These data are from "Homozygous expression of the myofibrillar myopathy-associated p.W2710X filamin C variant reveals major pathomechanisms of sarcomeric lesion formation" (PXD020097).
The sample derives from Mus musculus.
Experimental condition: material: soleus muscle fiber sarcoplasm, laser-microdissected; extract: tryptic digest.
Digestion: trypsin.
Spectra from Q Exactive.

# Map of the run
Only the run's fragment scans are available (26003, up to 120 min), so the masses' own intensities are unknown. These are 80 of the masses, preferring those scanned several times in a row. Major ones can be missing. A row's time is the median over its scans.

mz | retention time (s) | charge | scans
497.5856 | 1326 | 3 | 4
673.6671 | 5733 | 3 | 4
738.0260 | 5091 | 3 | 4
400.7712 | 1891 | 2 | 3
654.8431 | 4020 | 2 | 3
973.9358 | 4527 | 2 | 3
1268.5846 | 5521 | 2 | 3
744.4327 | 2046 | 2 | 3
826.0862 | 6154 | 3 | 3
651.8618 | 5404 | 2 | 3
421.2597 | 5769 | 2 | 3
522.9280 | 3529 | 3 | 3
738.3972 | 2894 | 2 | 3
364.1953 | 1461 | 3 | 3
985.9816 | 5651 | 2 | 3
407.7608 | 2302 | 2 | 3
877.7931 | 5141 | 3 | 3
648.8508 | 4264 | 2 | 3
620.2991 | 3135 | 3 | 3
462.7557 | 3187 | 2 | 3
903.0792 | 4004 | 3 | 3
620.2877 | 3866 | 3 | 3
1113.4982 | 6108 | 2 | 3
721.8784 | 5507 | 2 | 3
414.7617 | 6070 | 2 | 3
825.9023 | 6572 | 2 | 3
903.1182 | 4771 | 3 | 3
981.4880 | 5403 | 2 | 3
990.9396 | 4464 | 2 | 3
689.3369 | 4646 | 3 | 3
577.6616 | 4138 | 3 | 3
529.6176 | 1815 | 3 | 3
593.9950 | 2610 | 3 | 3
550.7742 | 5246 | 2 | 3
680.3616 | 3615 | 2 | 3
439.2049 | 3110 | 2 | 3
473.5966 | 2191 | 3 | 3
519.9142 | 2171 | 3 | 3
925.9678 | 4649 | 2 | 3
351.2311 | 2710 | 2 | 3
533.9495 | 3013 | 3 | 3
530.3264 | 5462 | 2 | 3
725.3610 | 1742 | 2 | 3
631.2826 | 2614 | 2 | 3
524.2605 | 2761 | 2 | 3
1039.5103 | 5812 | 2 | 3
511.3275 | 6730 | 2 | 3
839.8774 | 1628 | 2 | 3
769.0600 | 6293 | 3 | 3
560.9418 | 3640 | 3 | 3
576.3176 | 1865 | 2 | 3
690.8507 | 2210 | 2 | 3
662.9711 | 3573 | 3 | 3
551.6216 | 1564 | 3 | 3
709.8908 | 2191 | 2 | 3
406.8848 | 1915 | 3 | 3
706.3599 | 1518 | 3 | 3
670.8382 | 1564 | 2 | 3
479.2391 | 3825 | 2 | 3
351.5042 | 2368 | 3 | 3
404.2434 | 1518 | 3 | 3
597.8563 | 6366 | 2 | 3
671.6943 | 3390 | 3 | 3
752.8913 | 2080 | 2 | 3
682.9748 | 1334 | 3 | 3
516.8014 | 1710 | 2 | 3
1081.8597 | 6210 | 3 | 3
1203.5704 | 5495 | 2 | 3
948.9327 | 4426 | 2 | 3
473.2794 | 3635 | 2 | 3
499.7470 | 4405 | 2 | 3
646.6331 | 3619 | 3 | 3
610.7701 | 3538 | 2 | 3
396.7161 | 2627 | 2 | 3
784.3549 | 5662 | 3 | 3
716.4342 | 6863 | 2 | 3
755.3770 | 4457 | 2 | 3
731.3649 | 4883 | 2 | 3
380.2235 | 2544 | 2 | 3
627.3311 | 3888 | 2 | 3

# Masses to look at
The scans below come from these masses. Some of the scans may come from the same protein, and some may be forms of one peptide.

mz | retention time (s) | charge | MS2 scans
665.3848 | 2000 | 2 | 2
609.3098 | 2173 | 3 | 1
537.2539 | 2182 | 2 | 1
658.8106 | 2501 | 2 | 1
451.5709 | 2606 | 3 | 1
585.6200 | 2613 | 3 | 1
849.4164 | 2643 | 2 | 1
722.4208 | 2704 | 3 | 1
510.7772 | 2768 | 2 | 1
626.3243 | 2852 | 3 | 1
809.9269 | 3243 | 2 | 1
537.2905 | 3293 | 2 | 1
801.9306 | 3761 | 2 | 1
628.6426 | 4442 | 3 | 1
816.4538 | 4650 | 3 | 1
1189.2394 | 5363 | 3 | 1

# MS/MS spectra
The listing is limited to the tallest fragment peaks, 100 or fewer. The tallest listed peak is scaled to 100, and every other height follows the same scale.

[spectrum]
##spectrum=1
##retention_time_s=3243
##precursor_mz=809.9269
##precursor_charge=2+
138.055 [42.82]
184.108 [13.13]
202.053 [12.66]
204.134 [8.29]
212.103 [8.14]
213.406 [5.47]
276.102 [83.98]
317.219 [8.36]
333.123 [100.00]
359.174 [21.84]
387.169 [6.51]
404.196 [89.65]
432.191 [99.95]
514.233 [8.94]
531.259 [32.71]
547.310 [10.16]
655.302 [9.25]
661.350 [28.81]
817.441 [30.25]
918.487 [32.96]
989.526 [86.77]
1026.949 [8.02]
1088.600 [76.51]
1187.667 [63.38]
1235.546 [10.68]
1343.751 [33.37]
Sequence: (cam)-AM(ox)GVVVATGVNTEIGK (85%)
Identified fragments: y2 (204.13), y3 (317.22), y5 (547.31), y6 (661.35), y8 (817.44), y9 (918.49), y10 (989.53), y11 (1088.60), y12 (1187.67), y14 (1343.75), b2 (276.10), b3 (333.12), b4 (432.19), b5 (531.26), b2-CH4SO (212.10), a4 (404.20)

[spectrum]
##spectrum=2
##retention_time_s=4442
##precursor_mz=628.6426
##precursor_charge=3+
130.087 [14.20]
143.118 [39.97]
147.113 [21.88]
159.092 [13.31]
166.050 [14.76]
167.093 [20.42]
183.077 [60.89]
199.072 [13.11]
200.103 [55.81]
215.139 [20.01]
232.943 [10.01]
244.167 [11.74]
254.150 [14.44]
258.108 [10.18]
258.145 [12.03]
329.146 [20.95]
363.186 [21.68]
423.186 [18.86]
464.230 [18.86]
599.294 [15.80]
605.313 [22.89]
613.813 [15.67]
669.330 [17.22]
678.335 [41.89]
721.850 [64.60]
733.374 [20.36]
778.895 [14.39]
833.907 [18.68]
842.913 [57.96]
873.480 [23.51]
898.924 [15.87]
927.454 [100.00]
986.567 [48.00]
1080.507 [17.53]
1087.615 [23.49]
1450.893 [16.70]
Sequence: AQELSEWIH(cam)QLESEK (90%)
Identified fragments: y1 (147.11), y3 (363.19), y5 (605.31), y6 (733.37), y7 (927.45), y7++ (464.23), y9++ (613.81), y10++ (678.34), y11++ (721.85), y13++ (842.91), b2 (200.10), b3 (329.15), y1-NH3 (130.09), y2-H2O (258.15), y10-H2O++ (669.33), y13-H2O++ (833.91), b2-NH3 (183.08), int(QE) (258.11), immonium W (159.09)

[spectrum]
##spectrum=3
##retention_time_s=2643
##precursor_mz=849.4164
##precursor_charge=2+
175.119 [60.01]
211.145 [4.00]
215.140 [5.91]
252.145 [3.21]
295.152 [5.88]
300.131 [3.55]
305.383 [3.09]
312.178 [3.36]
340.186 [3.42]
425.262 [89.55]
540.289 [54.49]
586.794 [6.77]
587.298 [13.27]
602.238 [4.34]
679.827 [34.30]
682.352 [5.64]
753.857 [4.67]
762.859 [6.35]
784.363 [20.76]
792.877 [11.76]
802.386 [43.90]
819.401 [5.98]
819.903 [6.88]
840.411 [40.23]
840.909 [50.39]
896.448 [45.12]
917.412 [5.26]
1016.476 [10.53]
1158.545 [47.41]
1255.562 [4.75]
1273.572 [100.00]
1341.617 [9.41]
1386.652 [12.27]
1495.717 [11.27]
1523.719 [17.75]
Sequence: IPEGERVDFDDIHR (99%)
Identified fragments: y1 (175.12), y2 (312.18), y3 (425.26), y4 (540.29), y6 (802.39), y7 (917.41), y8 (1016.48), y9++ (586.79), y11++ (679.83), y13++ (792.88), b2 (211.15), b3 (340.19), b6 (682.35), b8 (896.45), b10 (1158.55), b11 (1273.57), b12 (1386.65), b13 (1523.72), y2-NH3 (295.15), y11-NH3 (1341.62), b11-H2O (1255.56), a13 (1495.72), prec-H2O++ (840.41), prec-NH3++ (840.91)

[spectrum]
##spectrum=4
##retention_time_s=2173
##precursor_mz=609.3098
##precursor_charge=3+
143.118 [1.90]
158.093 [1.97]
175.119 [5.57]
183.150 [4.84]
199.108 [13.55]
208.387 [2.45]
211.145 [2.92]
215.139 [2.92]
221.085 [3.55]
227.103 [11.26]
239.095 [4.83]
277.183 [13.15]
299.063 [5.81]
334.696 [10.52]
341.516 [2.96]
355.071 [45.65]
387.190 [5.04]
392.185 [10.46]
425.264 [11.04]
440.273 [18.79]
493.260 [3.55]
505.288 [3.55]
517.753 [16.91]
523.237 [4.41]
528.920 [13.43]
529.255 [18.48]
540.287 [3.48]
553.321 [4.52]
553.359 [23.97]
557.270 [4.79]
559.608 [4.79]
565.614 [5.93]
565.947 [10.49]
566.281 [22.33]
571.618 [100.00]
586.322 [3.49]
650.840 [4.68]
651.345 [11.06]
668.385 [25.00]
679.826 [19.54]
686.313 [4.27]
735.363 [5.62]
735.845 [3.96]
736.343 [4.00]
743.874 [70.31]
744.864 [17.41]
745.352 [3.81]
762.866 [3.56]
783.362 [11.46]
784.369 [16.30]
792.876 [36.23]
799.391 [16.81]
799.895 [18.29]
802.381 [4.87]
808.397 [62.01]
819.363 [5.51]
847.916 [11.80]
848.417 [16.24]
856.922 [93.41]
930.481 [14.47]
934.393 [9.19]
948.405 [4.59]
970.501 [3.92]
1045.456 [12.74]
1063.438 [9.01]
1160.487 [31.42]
Relative to scan 3, this peptide measures about 128.09 Da heavier. Shared peaks include scan 3's b2. Shifted by that mass, divided by the ion's charge: that scan's y2 to 440.27 (y3 here), y3 to 553.36 (y4 here), y4 to 668.39 (y5 here), y6 to 930.48 (y7 here), y9++ to 650.84 (y10++ here).
Sequence: IPEGERVDFDDIHRK (99%)
Identified fragments: y3 (440.27), y4 (553.36), y4++ (277.18), y5 (668.39), y5++ (334.70), y7 (930.48), y10++ (650.84), y12++ (743.87), y13++ (808.40), y14++ (856.92), y14+++ (571.62), b2 (211.15), y12-NH3++ (735.36), y13-H2O++ (799.39), y14-H2O++ (847.92), y14-NH3++ (848.42), a2 (183.15), int(PE-CO) (199.11), int(PE) (227.10), y13-H2O++ 13C (799.90)

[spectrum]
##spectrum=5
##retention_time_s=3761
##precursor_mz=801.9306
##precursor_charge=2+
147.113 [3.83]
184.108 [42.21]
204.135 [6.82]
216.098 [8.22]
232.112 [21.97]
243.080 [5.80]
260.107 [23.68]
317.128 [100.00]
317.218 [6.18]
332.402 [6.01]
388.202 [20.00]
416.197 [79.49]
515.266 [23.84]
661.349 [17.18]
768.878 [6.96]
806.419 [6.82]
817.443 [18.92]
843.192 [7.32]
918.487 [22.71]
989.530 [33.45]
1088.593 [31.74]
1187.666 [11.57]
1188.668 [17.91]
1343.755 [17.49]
Relative to scan 1, the neutral mass is about 15.99 Da lighter. The peaks in common include scan 1's y3, y6, y8, y9, y10, y11, y12 and y14. Moved by the same mass: that scan's b2 to 260.11, b3 to 317.13, b4 to 416.20, b5 to 515.27.
Sequence: (cam)-AMGVVVATGVNTEIGK (70%); alternatively AM(cam)GVVVATGVNTEIGK (5%)
The fragments leave the site open.
Identified fragments for the leading candidate: y1 (147.11), y2 (204.14), y3 (317.22), y6 (661.35), y8 (817.44), y9 (918.49), y10 (989.53), y11 (1088.59), y12 (1187.67), y14 (1343.76), b2 (260.11), b3 (317.13), b4 (416.20), b5 (515.27), a2 (232.11), a4 (388.20), int(NT) (216.10)

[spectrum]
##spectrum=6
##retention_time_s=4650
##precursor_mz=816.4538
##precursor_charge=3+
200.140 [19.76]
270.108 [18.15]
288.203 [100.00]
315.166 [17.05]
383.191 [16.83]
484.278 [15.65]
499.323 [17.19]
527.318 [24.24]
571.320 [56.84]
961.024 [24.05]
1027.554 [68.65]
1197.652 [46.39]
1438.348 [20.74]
Sequence: AKDIVPGDIVEIAVGDK(cam)VPADIR (25%); alternatively AKDIVPGDIVEIAVGD(cam)KVPADIR (15%)
The fragments leave the site open.
Identified fragments for the leading candidate: y2 (288.20), y5 (571.32), y9 (1027.55), y11 (1197.65), y18++ (961.02), b2 (200.14), b3 (315.17), b5 (527.32), a5 (499.32), int(PGD) (270.11), int(PGDI) (383.19)

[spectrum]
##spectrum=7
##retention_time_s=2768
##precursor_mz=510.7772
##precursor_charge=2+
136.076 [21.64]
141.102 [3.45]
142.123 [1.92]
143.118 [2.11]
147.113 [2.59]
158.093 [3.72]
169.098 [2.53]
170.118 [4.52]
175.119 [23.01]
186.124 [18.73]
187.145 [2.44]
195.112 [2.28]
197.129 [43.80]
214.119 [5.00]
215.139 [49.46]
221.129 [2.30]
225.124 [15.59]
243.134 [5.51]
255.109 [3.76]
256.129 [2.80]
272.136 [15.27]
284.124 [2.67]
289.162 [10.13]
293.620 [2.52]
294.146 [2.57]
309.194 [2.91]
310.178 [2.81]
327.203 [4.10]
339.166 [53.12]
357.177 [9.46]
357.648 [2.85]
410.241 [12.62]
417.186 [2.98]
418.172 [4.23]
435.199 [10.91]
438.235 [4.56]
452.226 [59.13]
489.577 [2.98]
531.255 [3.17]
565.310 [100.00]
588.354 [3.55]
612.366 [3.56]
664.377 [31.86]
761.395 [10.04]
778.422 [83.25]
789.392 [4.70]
Sequence: EINVLYNR (99%)
Identified fragments: y1 (175.12), y2 (289.16), y3 (452.23), y4 (565.31), y5 (664.38), y6 (778.42), b2 (243.13), b3 (357.18), y1-NH3 (158.09), y2-NH3 (272.14), y3-NH3 (435.20), y6-NH3 (761.40), b2-H2O (225.12), b3-H2O (339.17), b4-H2O (438.24), a2 (215.14), int(NV-CO) (186.12), int(NV) (214.12), int(INV) (327.20), immonium Y (136.08)

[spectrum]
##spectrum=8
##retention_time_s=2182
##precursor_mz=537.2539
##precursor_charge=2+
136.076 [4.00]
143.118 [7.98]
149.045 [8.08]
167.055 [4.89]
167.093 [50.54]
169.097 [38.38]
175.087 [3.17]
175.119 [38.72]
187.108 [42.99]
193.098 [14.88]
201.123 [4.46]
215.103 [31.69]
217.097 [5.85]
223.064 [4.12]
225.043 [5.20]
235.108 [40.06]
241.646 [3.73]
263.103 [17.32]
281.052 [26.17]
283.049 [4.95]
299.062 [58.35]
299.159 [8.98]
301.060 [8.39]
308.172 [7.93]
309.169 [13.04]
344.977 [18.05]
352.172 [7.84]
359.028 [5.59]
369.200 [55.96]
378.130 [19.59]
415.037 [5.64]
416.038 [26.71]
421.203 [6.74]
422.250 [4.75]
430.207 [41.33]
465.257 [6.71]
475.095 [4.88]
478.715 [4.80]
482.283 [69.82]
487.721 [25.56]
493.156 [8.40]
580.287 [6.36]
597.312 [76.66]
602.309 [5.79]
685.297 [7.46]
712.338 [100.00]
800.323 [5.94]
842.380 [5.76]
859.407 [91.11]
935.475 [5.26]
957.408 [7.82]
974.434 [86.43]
Sequence: VDFDDIH(cam)R (90%)
Identified fragments: y1 (175.12), y2 (369.20), y3 (482.28), y4 (597.31), y4++ (299.16), y5 (712.34), y6 (859.41), y6++ (430.21), y7 (974.43), y7++ (487.72), b2 (215.10), y2-NH3 (352.17), y3-NH3 (465.26), y4-NH3 (580.29), y6-NH3 (842.38), y6-H2O++ (421.20), y7-NH3 (957.41), y7-H2O++ (478.72), a2 (187.11), int(DF-CO) (235.11), int(DF) (263.10), int(IH(cam)) (308.17), int(DFD) (378.13), int(DFDD) (493.16)

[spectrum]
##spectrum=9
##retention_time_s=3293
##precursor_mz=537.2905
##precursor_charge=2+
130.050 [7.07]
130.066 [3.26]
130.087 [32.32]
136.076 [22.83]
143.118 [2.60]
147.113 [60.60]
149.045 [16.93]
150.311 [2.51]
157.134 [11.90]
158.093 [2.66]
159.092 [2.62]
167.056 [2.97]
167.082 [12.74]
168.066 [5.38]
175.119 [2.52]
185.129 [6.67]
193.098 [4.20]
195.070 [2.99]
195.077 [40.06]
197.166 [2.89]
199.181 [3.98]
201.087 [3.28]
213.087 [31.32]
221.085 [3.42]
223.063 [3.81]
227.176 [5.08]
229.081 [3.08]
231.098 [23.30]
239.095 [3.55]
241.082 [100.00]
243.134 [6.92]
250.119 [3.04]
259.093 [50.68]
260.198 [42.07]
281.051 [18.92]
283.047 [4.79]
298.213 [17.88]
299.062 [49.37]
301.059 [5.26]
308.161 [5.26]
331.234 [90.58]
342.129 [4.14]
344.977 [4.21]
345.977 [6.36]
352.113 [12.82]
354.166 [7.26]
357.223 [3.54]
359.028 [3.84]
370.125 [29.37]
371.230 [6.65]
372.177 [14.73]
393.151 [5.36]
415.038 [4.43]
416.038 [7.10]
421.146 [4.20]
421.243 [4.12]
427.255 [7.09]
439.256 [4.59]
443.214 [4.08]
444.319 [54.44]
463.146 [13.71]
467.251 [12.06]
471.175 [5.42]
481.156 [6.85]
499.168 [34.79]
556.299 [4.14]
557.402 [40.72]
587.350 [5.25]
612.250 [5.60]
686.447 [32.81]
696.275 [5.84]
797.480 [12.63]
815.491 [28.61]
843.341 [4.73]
Sequence: EEEELIALK (99%)
Identified fragments: y1 (147.11), y2 (260.20), y3 (331.23), y4 (444.32), y5 (557.40), y6 (686.45), y7 (815.49), b2 (259.09), y1-NH3 (130.09), y7-H2O (797.48), b2-H2O (241.08), b3-H2O (370.13), b4-H2O (499.17), b5-H2O (612.25), a2 (231.10), int(IA-CO) (157.13), int(IA) (185.13), int(LI-CO) (199.18), int(LI) (227.18), int(EL) (243.13), int(LIA) (298.21), int(EEL-H2O) (354.17), int(EEL) (372.18), int(ELIA) (427.26)

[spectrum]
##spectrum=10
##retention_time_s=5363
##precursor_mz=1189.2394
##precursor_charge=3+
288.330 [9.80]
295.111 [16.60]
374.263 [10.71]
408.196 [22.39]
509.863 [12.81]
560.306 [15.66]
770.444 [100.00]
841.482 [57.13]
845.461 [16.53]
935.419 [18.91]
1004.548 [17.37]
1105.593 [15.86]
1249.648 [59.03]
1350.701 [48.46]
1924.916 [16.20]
Sequence: M(ox)FILDKVEGDTC(cam)SLNEFSITGSTYAPIGEVQK (90%)
Identified fragments: y5 (560.31), y7 (770.44), y8 (841.48), y9 (1004.55), y10 (1105.59), y12 (1249.65), y13 (1350.70), b2 (295.11), b3 (408.20), b7-H2O (845.46)

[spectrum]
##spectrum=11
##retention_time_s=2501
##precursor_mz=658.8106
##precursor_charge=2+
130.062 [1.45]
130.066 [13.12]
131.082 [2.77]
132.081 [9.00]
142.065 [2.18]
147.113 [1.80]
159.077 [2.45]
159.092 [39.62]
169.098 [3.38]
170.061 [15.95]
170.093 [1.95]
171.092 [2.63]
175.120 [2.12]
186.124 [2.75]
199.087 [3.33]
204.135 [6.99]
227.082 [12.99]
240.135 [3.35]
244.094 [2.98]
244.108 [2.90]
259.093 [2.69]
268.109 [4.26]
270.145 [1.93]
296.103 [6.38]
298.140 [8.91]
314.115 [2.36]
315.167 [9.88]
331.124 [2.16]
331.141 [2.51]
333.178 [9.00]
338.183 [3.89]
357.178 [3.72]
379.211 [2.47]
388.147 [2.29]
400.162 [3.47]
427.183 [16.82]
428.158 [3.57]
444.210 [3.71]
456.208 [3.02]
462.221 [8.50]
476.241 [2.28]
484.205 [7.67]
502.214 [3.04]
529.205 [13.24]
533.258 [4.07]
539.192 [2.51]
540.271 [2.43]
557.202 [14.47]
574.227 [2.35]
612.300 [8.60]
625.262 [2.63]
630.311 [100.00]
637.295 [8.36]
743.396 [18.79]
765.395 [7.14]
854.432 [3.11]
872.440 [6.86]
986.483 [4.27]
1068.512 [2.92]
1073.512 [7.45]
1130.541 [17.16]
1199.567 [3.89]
Sequence: WGSNELPAEEGK (99%)
Identified fragments: y1 (147.11), y2 (204.14), y3 (333.18), y4 (462.22), y5 (533.26), y6 (630.31), y7 (743.40), y8 (872.44), y9 (986.48), y10 (1073.51), y11 (1130.54), b2 (244.11), b3 (331.14), b5 (574.23), y2-H2O (186.12), y3-H2O (315.17), y4-H2O (444.21), y6-H2O (612.30), y8-H2O (854.43), b4-NH3 (428.16), b5-NH3 (557.20), int(PA) (169.10), int(NE) (244.09), int(EE) (259.09), int(PAE) (298.14), int(SNE) (331.12), int(NEL) (357.18), int(GSNE) (388.15), int(PAEE) (427.18), int(PAEEG) (484.21), immonium W (159.09)
Another precursor seems to contribute: SAETEKEMATMKEEFGR/3 at m/z 658.64, with b2 (159.08), y1 (175.12), y3 (379.21), y5 (637.30), y6 (765.40), y9 (1068.51)

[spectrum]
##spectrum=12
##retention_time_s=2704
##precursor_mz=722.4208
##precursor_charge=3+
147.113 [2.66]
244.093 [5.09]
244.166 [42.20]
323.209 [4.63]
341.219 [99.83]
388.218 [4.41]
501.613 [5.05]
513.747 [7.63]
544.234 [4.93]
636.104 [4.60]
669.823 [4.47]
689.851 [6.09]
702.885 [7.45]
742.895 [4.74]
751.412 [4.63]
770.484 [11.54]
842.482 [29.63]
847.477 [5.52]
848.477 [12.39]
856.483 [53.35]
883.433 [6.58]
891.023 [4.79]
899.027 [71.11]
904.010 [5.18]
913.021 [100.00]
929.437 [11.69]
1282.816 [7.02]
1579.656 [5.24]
Sequence: EEERPKPSRPVVPPLIPPK (90%)
Identified fragments: y1 (147.11), y2 (244.17), y3 (341.22), b4 (544.23), b12++ (702.89), b13++ (751.41), b15++ (856.48), b16++ (913.02), y3-H2O (323.21), b13-NH3++ (742.90), b15-H2O++ (847.48), b16-H2O++ (904.01)

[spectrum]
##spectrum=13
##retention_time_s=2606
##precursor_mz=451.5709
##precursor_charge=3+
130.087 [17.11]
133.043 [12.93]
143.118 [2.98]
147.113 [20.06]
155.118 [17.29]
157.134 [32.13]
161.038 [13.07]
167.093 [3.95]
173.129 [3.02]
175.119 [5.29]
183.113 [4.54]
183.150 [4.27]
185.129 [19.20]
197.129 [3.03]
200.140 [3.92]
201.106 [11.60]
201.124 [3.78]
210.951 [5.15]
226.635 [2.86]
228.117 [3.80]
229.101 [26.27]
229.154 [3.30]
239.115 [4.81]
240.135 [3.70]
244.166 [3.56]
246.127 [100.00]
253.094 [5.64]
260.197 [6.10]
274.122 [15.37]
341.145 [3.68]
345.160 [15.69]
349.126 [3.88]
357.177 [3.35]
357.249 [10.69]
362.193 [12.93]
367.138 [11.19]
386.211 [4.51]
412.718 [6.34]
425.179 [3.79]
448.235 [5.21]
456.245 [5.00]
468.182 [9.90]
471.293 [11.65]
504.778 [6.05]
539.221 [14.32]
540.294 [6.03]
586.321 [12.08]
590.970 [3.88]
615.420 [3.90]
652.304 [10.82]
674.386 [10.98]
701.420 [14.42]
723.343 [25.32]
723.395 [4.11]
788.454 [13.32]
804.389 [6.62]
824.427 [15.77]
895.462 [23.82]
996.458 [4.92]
Sequence: C(cam)LALATHDNPLK (99%)
Identified fragments: y1 (147.11), y2 (260.20), y3 (357.25), y4 (471.29), y5 (586.32), y6++ (362.19), y7 (824.43), y7++ (412.72), y8 (895.46), y8++ (448.24), y9++ (504.78), y10++ (540.29), b2 (274.12), b3 (345.16), b9 (996.46), y1-NH3 (130.09), a1 (133.04), a2 (246.13), int(LA-CO) (157.13), int(LA) (185.13), int(TH) (239.12), int(HD) (253.09), int(HDN) (367.14), int(ATHD) (425.18), int(THDN) (468.18)

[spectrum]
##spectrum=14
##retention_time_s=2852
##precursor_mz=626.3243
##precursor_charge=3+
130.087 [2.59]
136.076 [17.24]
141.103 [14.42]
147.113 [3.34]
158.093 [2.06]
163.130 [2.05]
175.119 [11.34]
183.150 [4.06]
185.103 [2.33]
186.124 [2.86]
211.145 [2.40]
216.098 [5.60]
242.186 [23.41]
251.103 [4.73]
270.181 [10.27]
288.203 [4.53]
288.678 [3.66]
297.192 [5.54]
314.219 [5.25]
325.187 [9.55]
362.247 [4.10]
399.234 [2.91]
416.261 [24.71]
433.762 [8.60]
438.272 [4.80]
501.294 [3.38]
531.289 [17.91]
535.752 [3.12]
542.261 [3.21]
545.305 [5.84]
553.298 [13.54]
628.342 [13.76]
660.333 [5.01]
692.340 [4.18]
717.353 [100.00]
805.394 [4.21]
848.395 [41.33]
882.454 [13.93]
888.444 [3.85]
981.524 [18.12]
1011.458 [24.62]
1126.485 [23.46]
Sequence: (cam)-KKPLNIDYMGEDQLR (90%)
Identified fragments: y1 (175.12), y2 (288.20), y3 (416.26), y4 (531.29), y5 (660.33), y6 (717.35), y7 (848.40), y8 (1011.46), y9 (1126.49), b1 (186.12), b2 (314.22), b7++ (433.76), y1-NH3 (158.09), y3-NH3 (399.23), b2-NH3 (297.19), int(PL-CO) (183.15), int(PL) (211.15), int(PLN) (325.19), int(PLNI) (438.27), int(PLNID) (553.30), immonium Y (136.08)

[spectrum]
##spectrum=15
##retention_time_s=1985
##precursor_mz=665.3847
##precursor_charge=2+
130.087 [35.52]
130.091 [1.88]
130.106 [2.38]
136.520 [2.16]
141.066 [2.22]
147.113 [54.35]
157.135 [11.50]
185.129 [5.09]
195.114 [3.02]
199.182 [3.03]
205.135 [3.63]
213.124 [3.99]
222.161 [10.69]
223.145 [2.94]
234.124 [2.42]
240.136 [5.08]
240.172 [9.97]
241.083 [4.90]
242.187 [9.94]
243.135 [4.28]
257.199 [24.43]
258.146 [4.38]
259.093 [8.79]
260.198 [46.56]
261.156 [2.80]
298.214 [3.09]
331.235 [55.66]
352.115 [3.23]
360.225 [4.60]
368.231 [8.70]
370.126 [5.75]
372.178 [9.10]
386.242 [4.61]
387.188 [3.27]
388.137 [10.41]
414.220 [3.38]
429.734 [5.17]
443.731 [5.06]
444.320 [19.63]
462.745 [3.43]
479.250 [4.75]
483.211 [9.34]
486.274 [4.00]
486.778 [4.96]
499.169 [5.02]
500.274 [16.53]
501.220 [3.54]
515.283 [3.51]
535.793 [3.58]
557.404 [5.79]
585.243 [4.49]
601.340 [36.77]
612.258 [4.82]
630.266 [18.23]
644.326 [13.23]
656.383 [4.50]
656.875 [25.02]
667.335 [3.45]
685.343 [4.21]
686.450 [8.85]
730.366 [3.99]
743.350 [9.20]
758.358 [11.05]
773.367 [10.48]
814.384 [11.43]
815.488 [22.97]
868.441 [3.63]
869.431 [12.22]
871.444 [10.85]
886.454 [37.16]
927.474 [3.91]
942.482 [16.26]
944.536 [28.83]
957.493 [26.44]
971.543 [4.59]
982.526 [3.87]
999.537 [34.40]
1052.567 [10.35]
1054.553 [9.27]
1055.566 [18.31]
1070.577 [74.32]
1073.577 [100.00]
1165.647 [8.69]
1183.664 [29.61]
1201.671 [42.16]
Against scan 9, this peptide measures about 256.19 Da heavier. The peaks in common include that scan's y1, y2, y3, y4, y5, y6 and y7. Shifted by that mass: that scan's b2 to 515.28 (b4 here).
Sequence: KKEEEELIALK (99%)
Identified fragments: y1 (147.11), y2 (260.20), y3 (331.24), y4 (444.32), y5 (557.40), y6 (686.45), y7 (815.49), y8 (944.54), y9 (1073.58), y10 (1201.67), y10++ (601.34), b2 (257.20), b3 (386.24), b4 (515.28), b5 (644.33), b6 (773.37), b6++ (387.19), b7 (886.45), b7++ (443.73), b8 (999.54), b8++ (500.27), b9 (1070.58), b9++ (535.79), b10 (1183.66), y1-NH3 (130.09), y2-H2O (242.19), y9-H2O (1055.57), b2-NH3 (240.17), b3-H2O (368.23), b7-H2O (868.44), b7-NH3 (869.43), b9-H2O (1052.57), b10-H2O (1165.65), a8 (971.54), prec-H2O++ (656.38), prec-NH3++ (656.88), int(IA-CO) (157.14), int(IA) (185.13), int(KE-H2O) (240.14), int(EE-H2O) (241.08), int(EL) (243.14), int(KE) (258.15), int(EE) (259.09), int(LIA) (298.21), int(EEE-H2O) (370.13), int(EEL) (372.18), int(EEE) (388.14), int(EEEL) (501.22)

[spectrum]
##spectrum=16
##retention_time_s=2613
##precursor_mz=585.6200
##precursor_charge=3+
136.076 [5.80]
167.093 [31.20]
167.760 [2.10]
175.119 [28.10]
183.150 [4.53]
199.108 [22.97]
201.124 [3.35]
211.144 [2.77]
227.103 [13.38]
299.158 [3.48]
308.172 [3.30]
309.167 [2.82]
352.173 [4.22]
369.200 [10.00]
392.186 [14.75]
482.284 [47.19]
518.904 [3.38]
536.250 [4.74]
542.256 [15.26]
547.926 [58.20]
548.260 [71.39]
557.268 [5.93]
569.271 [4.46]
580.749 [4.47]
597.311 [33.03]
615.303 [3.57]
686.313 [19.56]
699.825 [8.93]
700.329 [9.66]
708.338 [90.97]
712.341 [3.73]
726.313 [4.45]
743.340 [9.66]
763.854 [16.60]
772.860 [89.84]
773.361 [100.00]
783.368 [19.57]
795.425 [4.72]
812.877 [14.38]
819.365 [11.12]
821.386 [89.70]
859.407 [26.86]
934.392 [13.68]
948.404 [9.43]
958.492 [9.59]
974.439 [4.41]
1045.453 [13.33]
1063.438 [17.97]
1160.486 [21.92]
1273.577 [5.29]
Against scan 3, the neutral mass is about 57.02 Da heavier. The peaks in common include scan 3's b2, b11 and y1. Moved by the same mass: scan 3's y2 to 369.20, y3 to 482.28, y4 to 597.31, y6 to 859.41, y7 to 974.44.
Sequence: IPEGERVDFDDIH(cam)R (90%)
Identified fragments: y1 (175.12), y2 (369.20), y3 (482.28), y4 (597.31), y4++ (299.16), y5 (712.34), y6 (859.41), y7 (974.44), y9++ (615.30), y11++ (708.34), y12++ (772.86), y13++ (821.39), y13+++ (547.93), b2 (211.14), b11 (1273.58), y2-NH3 (352.17), y11-NH3++ (699.83), y12-H2O++ (763.85), y13-NH3++ (812.88), a2 (183.15), int(PE-CO) (199.11), int(PE) (227.10), int(IH(cam)) (308.17), int(PEGER) (569.27), y13+++ 13C (548.26), y11-NH3++ 13C (700.33), y12++ 13C (773.36)

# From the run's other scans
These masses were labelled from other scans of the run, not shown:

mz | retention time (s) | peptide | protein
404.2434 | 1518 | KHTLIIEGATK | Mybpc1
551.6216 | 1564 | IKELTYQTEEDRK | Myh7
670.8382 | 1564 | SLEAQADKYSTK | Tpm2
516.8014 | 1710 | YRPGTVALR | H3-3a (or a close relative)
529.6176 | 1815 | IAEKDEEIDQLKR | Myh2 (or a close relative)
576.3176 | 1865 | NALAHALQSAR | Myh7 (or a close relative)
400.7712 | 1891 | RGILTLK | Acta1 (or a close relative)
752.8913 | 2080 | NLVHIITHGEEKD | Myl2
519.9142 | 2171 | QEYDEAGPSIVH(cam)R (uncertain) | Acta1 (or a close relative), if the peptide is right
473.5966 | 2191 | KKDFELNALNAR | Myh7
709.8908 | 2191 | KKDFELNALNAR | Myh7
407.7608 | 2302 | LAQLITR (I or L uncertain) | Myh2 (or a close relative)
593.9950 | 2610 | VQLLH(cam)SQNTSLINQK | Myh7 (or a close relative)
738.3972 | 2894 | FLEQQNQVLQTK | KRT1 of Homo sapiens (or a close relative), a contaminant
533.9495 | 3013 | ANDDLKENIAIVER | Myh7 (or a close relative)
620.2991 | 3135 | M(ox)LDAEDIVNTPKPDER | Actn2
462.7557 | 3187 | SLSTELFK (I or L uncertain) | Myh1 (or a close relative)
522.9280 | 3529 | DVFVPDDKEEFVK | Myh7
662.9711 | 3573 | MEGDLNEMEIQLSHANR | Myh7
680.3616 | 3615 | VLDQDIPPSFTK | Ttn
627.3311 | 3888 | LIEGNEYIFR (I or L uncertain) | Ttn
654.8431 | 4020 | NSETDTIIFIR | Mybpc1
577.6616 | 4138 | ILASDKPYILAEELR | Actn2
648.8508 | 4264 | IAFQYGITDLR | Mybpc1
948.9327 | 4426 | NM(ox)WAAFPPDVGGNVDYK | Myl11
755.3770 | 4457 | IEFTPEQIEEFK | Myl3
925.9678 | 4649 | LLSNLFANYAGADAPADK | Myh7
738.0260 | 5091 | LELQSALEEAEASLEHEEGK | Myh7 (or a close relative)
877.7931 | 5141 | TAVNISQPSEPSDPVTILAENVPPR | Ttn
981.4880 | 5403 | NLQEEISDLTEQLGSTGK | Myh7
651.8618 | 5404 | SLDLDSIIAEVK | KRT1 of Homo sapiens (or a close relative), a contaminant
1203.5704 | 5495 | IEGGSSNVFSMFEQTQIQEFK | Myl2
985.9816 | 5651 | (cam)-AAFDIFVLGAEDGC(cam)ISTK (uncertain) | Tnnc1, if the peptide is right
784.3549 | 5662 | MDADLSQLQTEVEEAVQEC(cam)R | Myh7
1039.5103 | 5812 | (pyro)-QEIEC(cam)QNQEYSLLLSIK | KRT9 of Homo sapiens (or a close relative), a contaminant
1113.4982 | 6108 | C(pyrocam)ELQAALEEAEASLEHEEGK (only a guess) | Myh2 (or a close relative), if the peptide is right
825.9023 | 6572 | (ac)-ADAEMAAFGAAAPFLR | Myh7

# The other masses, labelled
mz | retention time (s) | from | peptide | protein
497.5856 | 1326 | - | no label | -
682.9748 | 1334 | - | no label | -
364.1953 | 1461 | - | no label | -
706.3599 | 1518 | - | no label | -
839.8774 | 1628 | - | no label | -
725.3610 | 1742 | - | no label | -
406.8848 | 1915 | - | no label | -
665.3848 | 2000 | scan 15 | KKEEEELIALK | Tnnt1 (or a close relative)
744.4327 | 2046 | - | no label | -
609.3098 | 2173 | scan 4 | IPEGERVDFDDIHRK | Tnnt1
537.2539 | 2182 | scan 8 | VDFDDIH(cam)R | Tnnt1 (or a close relative)
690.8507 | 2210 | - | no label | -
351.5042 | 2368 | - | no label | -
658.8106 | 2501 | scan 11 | WGSNELPAEEGK | Atp2a2
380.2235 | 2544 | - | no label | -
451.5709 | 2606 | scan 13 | C(cam)LALATHDNPLK | Atp2a2
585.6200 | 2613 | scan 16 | IPEGERVDFDDIH(cam)R | Tnnt1
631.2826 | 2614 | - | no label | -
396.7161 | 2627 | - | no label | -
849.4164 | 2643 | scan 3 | IPEGERVDFDDIHR | Tnnt1
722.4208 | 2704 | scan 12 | EEERPKPSRPVVPPLIPPK | Tnnt1
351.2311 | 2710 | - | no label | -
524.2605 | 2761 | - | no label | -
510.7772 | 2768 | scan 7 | EINVLYNR | Tnnt1
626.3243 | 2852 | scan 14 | (cam)-KKPLNIDYMGEDQLR | Tnnt1
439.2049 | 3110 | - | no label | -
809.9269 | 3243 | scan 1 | (cam)-AM(ox)GVVVATGVNTEIGK | Atp2a2
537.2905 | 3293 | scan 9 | EEEELIALK | Tnnt1 (or a close relative)
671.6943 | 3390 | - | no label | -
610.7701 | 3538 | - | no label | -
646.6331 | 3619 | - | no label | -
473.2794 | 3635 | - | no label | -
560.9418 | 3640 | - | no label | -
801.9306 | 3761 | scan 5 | (cam)-AMGVVVATGVNTEIGK (uncertain) | Atp2a2, if the peptide is right
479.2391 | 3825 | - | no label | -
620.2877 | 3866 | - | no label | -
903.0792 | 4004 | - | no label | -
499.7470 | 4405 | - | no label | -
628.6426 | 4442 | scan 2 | AQELSEWIH(cam)QLESEK | Tnnt1
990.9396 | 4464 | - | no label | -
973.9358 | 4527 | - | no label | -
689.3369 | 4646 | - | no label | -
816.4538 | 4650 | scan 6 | AKDIVPGDIVEIAVGDK(cam)VPADIR (only a guess) | Atp2a2, if the peptide is right
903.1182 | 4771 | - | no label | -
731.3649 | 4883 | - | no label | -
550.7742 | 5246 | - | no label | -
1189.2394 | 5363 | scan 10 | M(ox)FILDKVEGDTC(cam)SLNEFSITGSTYAPIGEVQK | Atp2a2
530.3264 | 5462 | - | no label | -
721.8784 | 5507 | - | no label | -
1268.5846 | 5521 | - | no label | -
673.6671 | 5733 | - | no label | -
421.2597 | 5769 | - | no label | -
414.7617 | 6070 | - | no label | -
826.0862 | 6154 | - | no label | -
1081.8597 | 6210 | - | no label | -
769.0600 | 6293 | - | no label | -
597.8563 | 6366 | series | probably a PEG-type polymer or detergent, one of a series with steps of C2H4O | -
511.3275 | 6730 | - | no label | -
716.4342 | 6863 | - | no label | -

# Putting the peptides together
- Scans 1, 10, 11 and 13: 4 peptides of Sarcoplasmic/endoplasmic reticulum calcium ATPase 2 (Atp2a2, O55143). These scans cover residues 36-47, 219-234, 366-397 and 560-571 of its 1044 residues. Scans 5 and 6 may belong here too.
- Scans 2, 3, 4, 7, 8, 9, 12, 14, 15 and 16: 9 peptides of Troponin T, slow skeletal muscle (Tnnt1, O88346). These scans cover residues 36-69, 90-100, 190-204, 207-221 and 234-241 of its 262 residues. 3 of the peptides could also come from a close relative.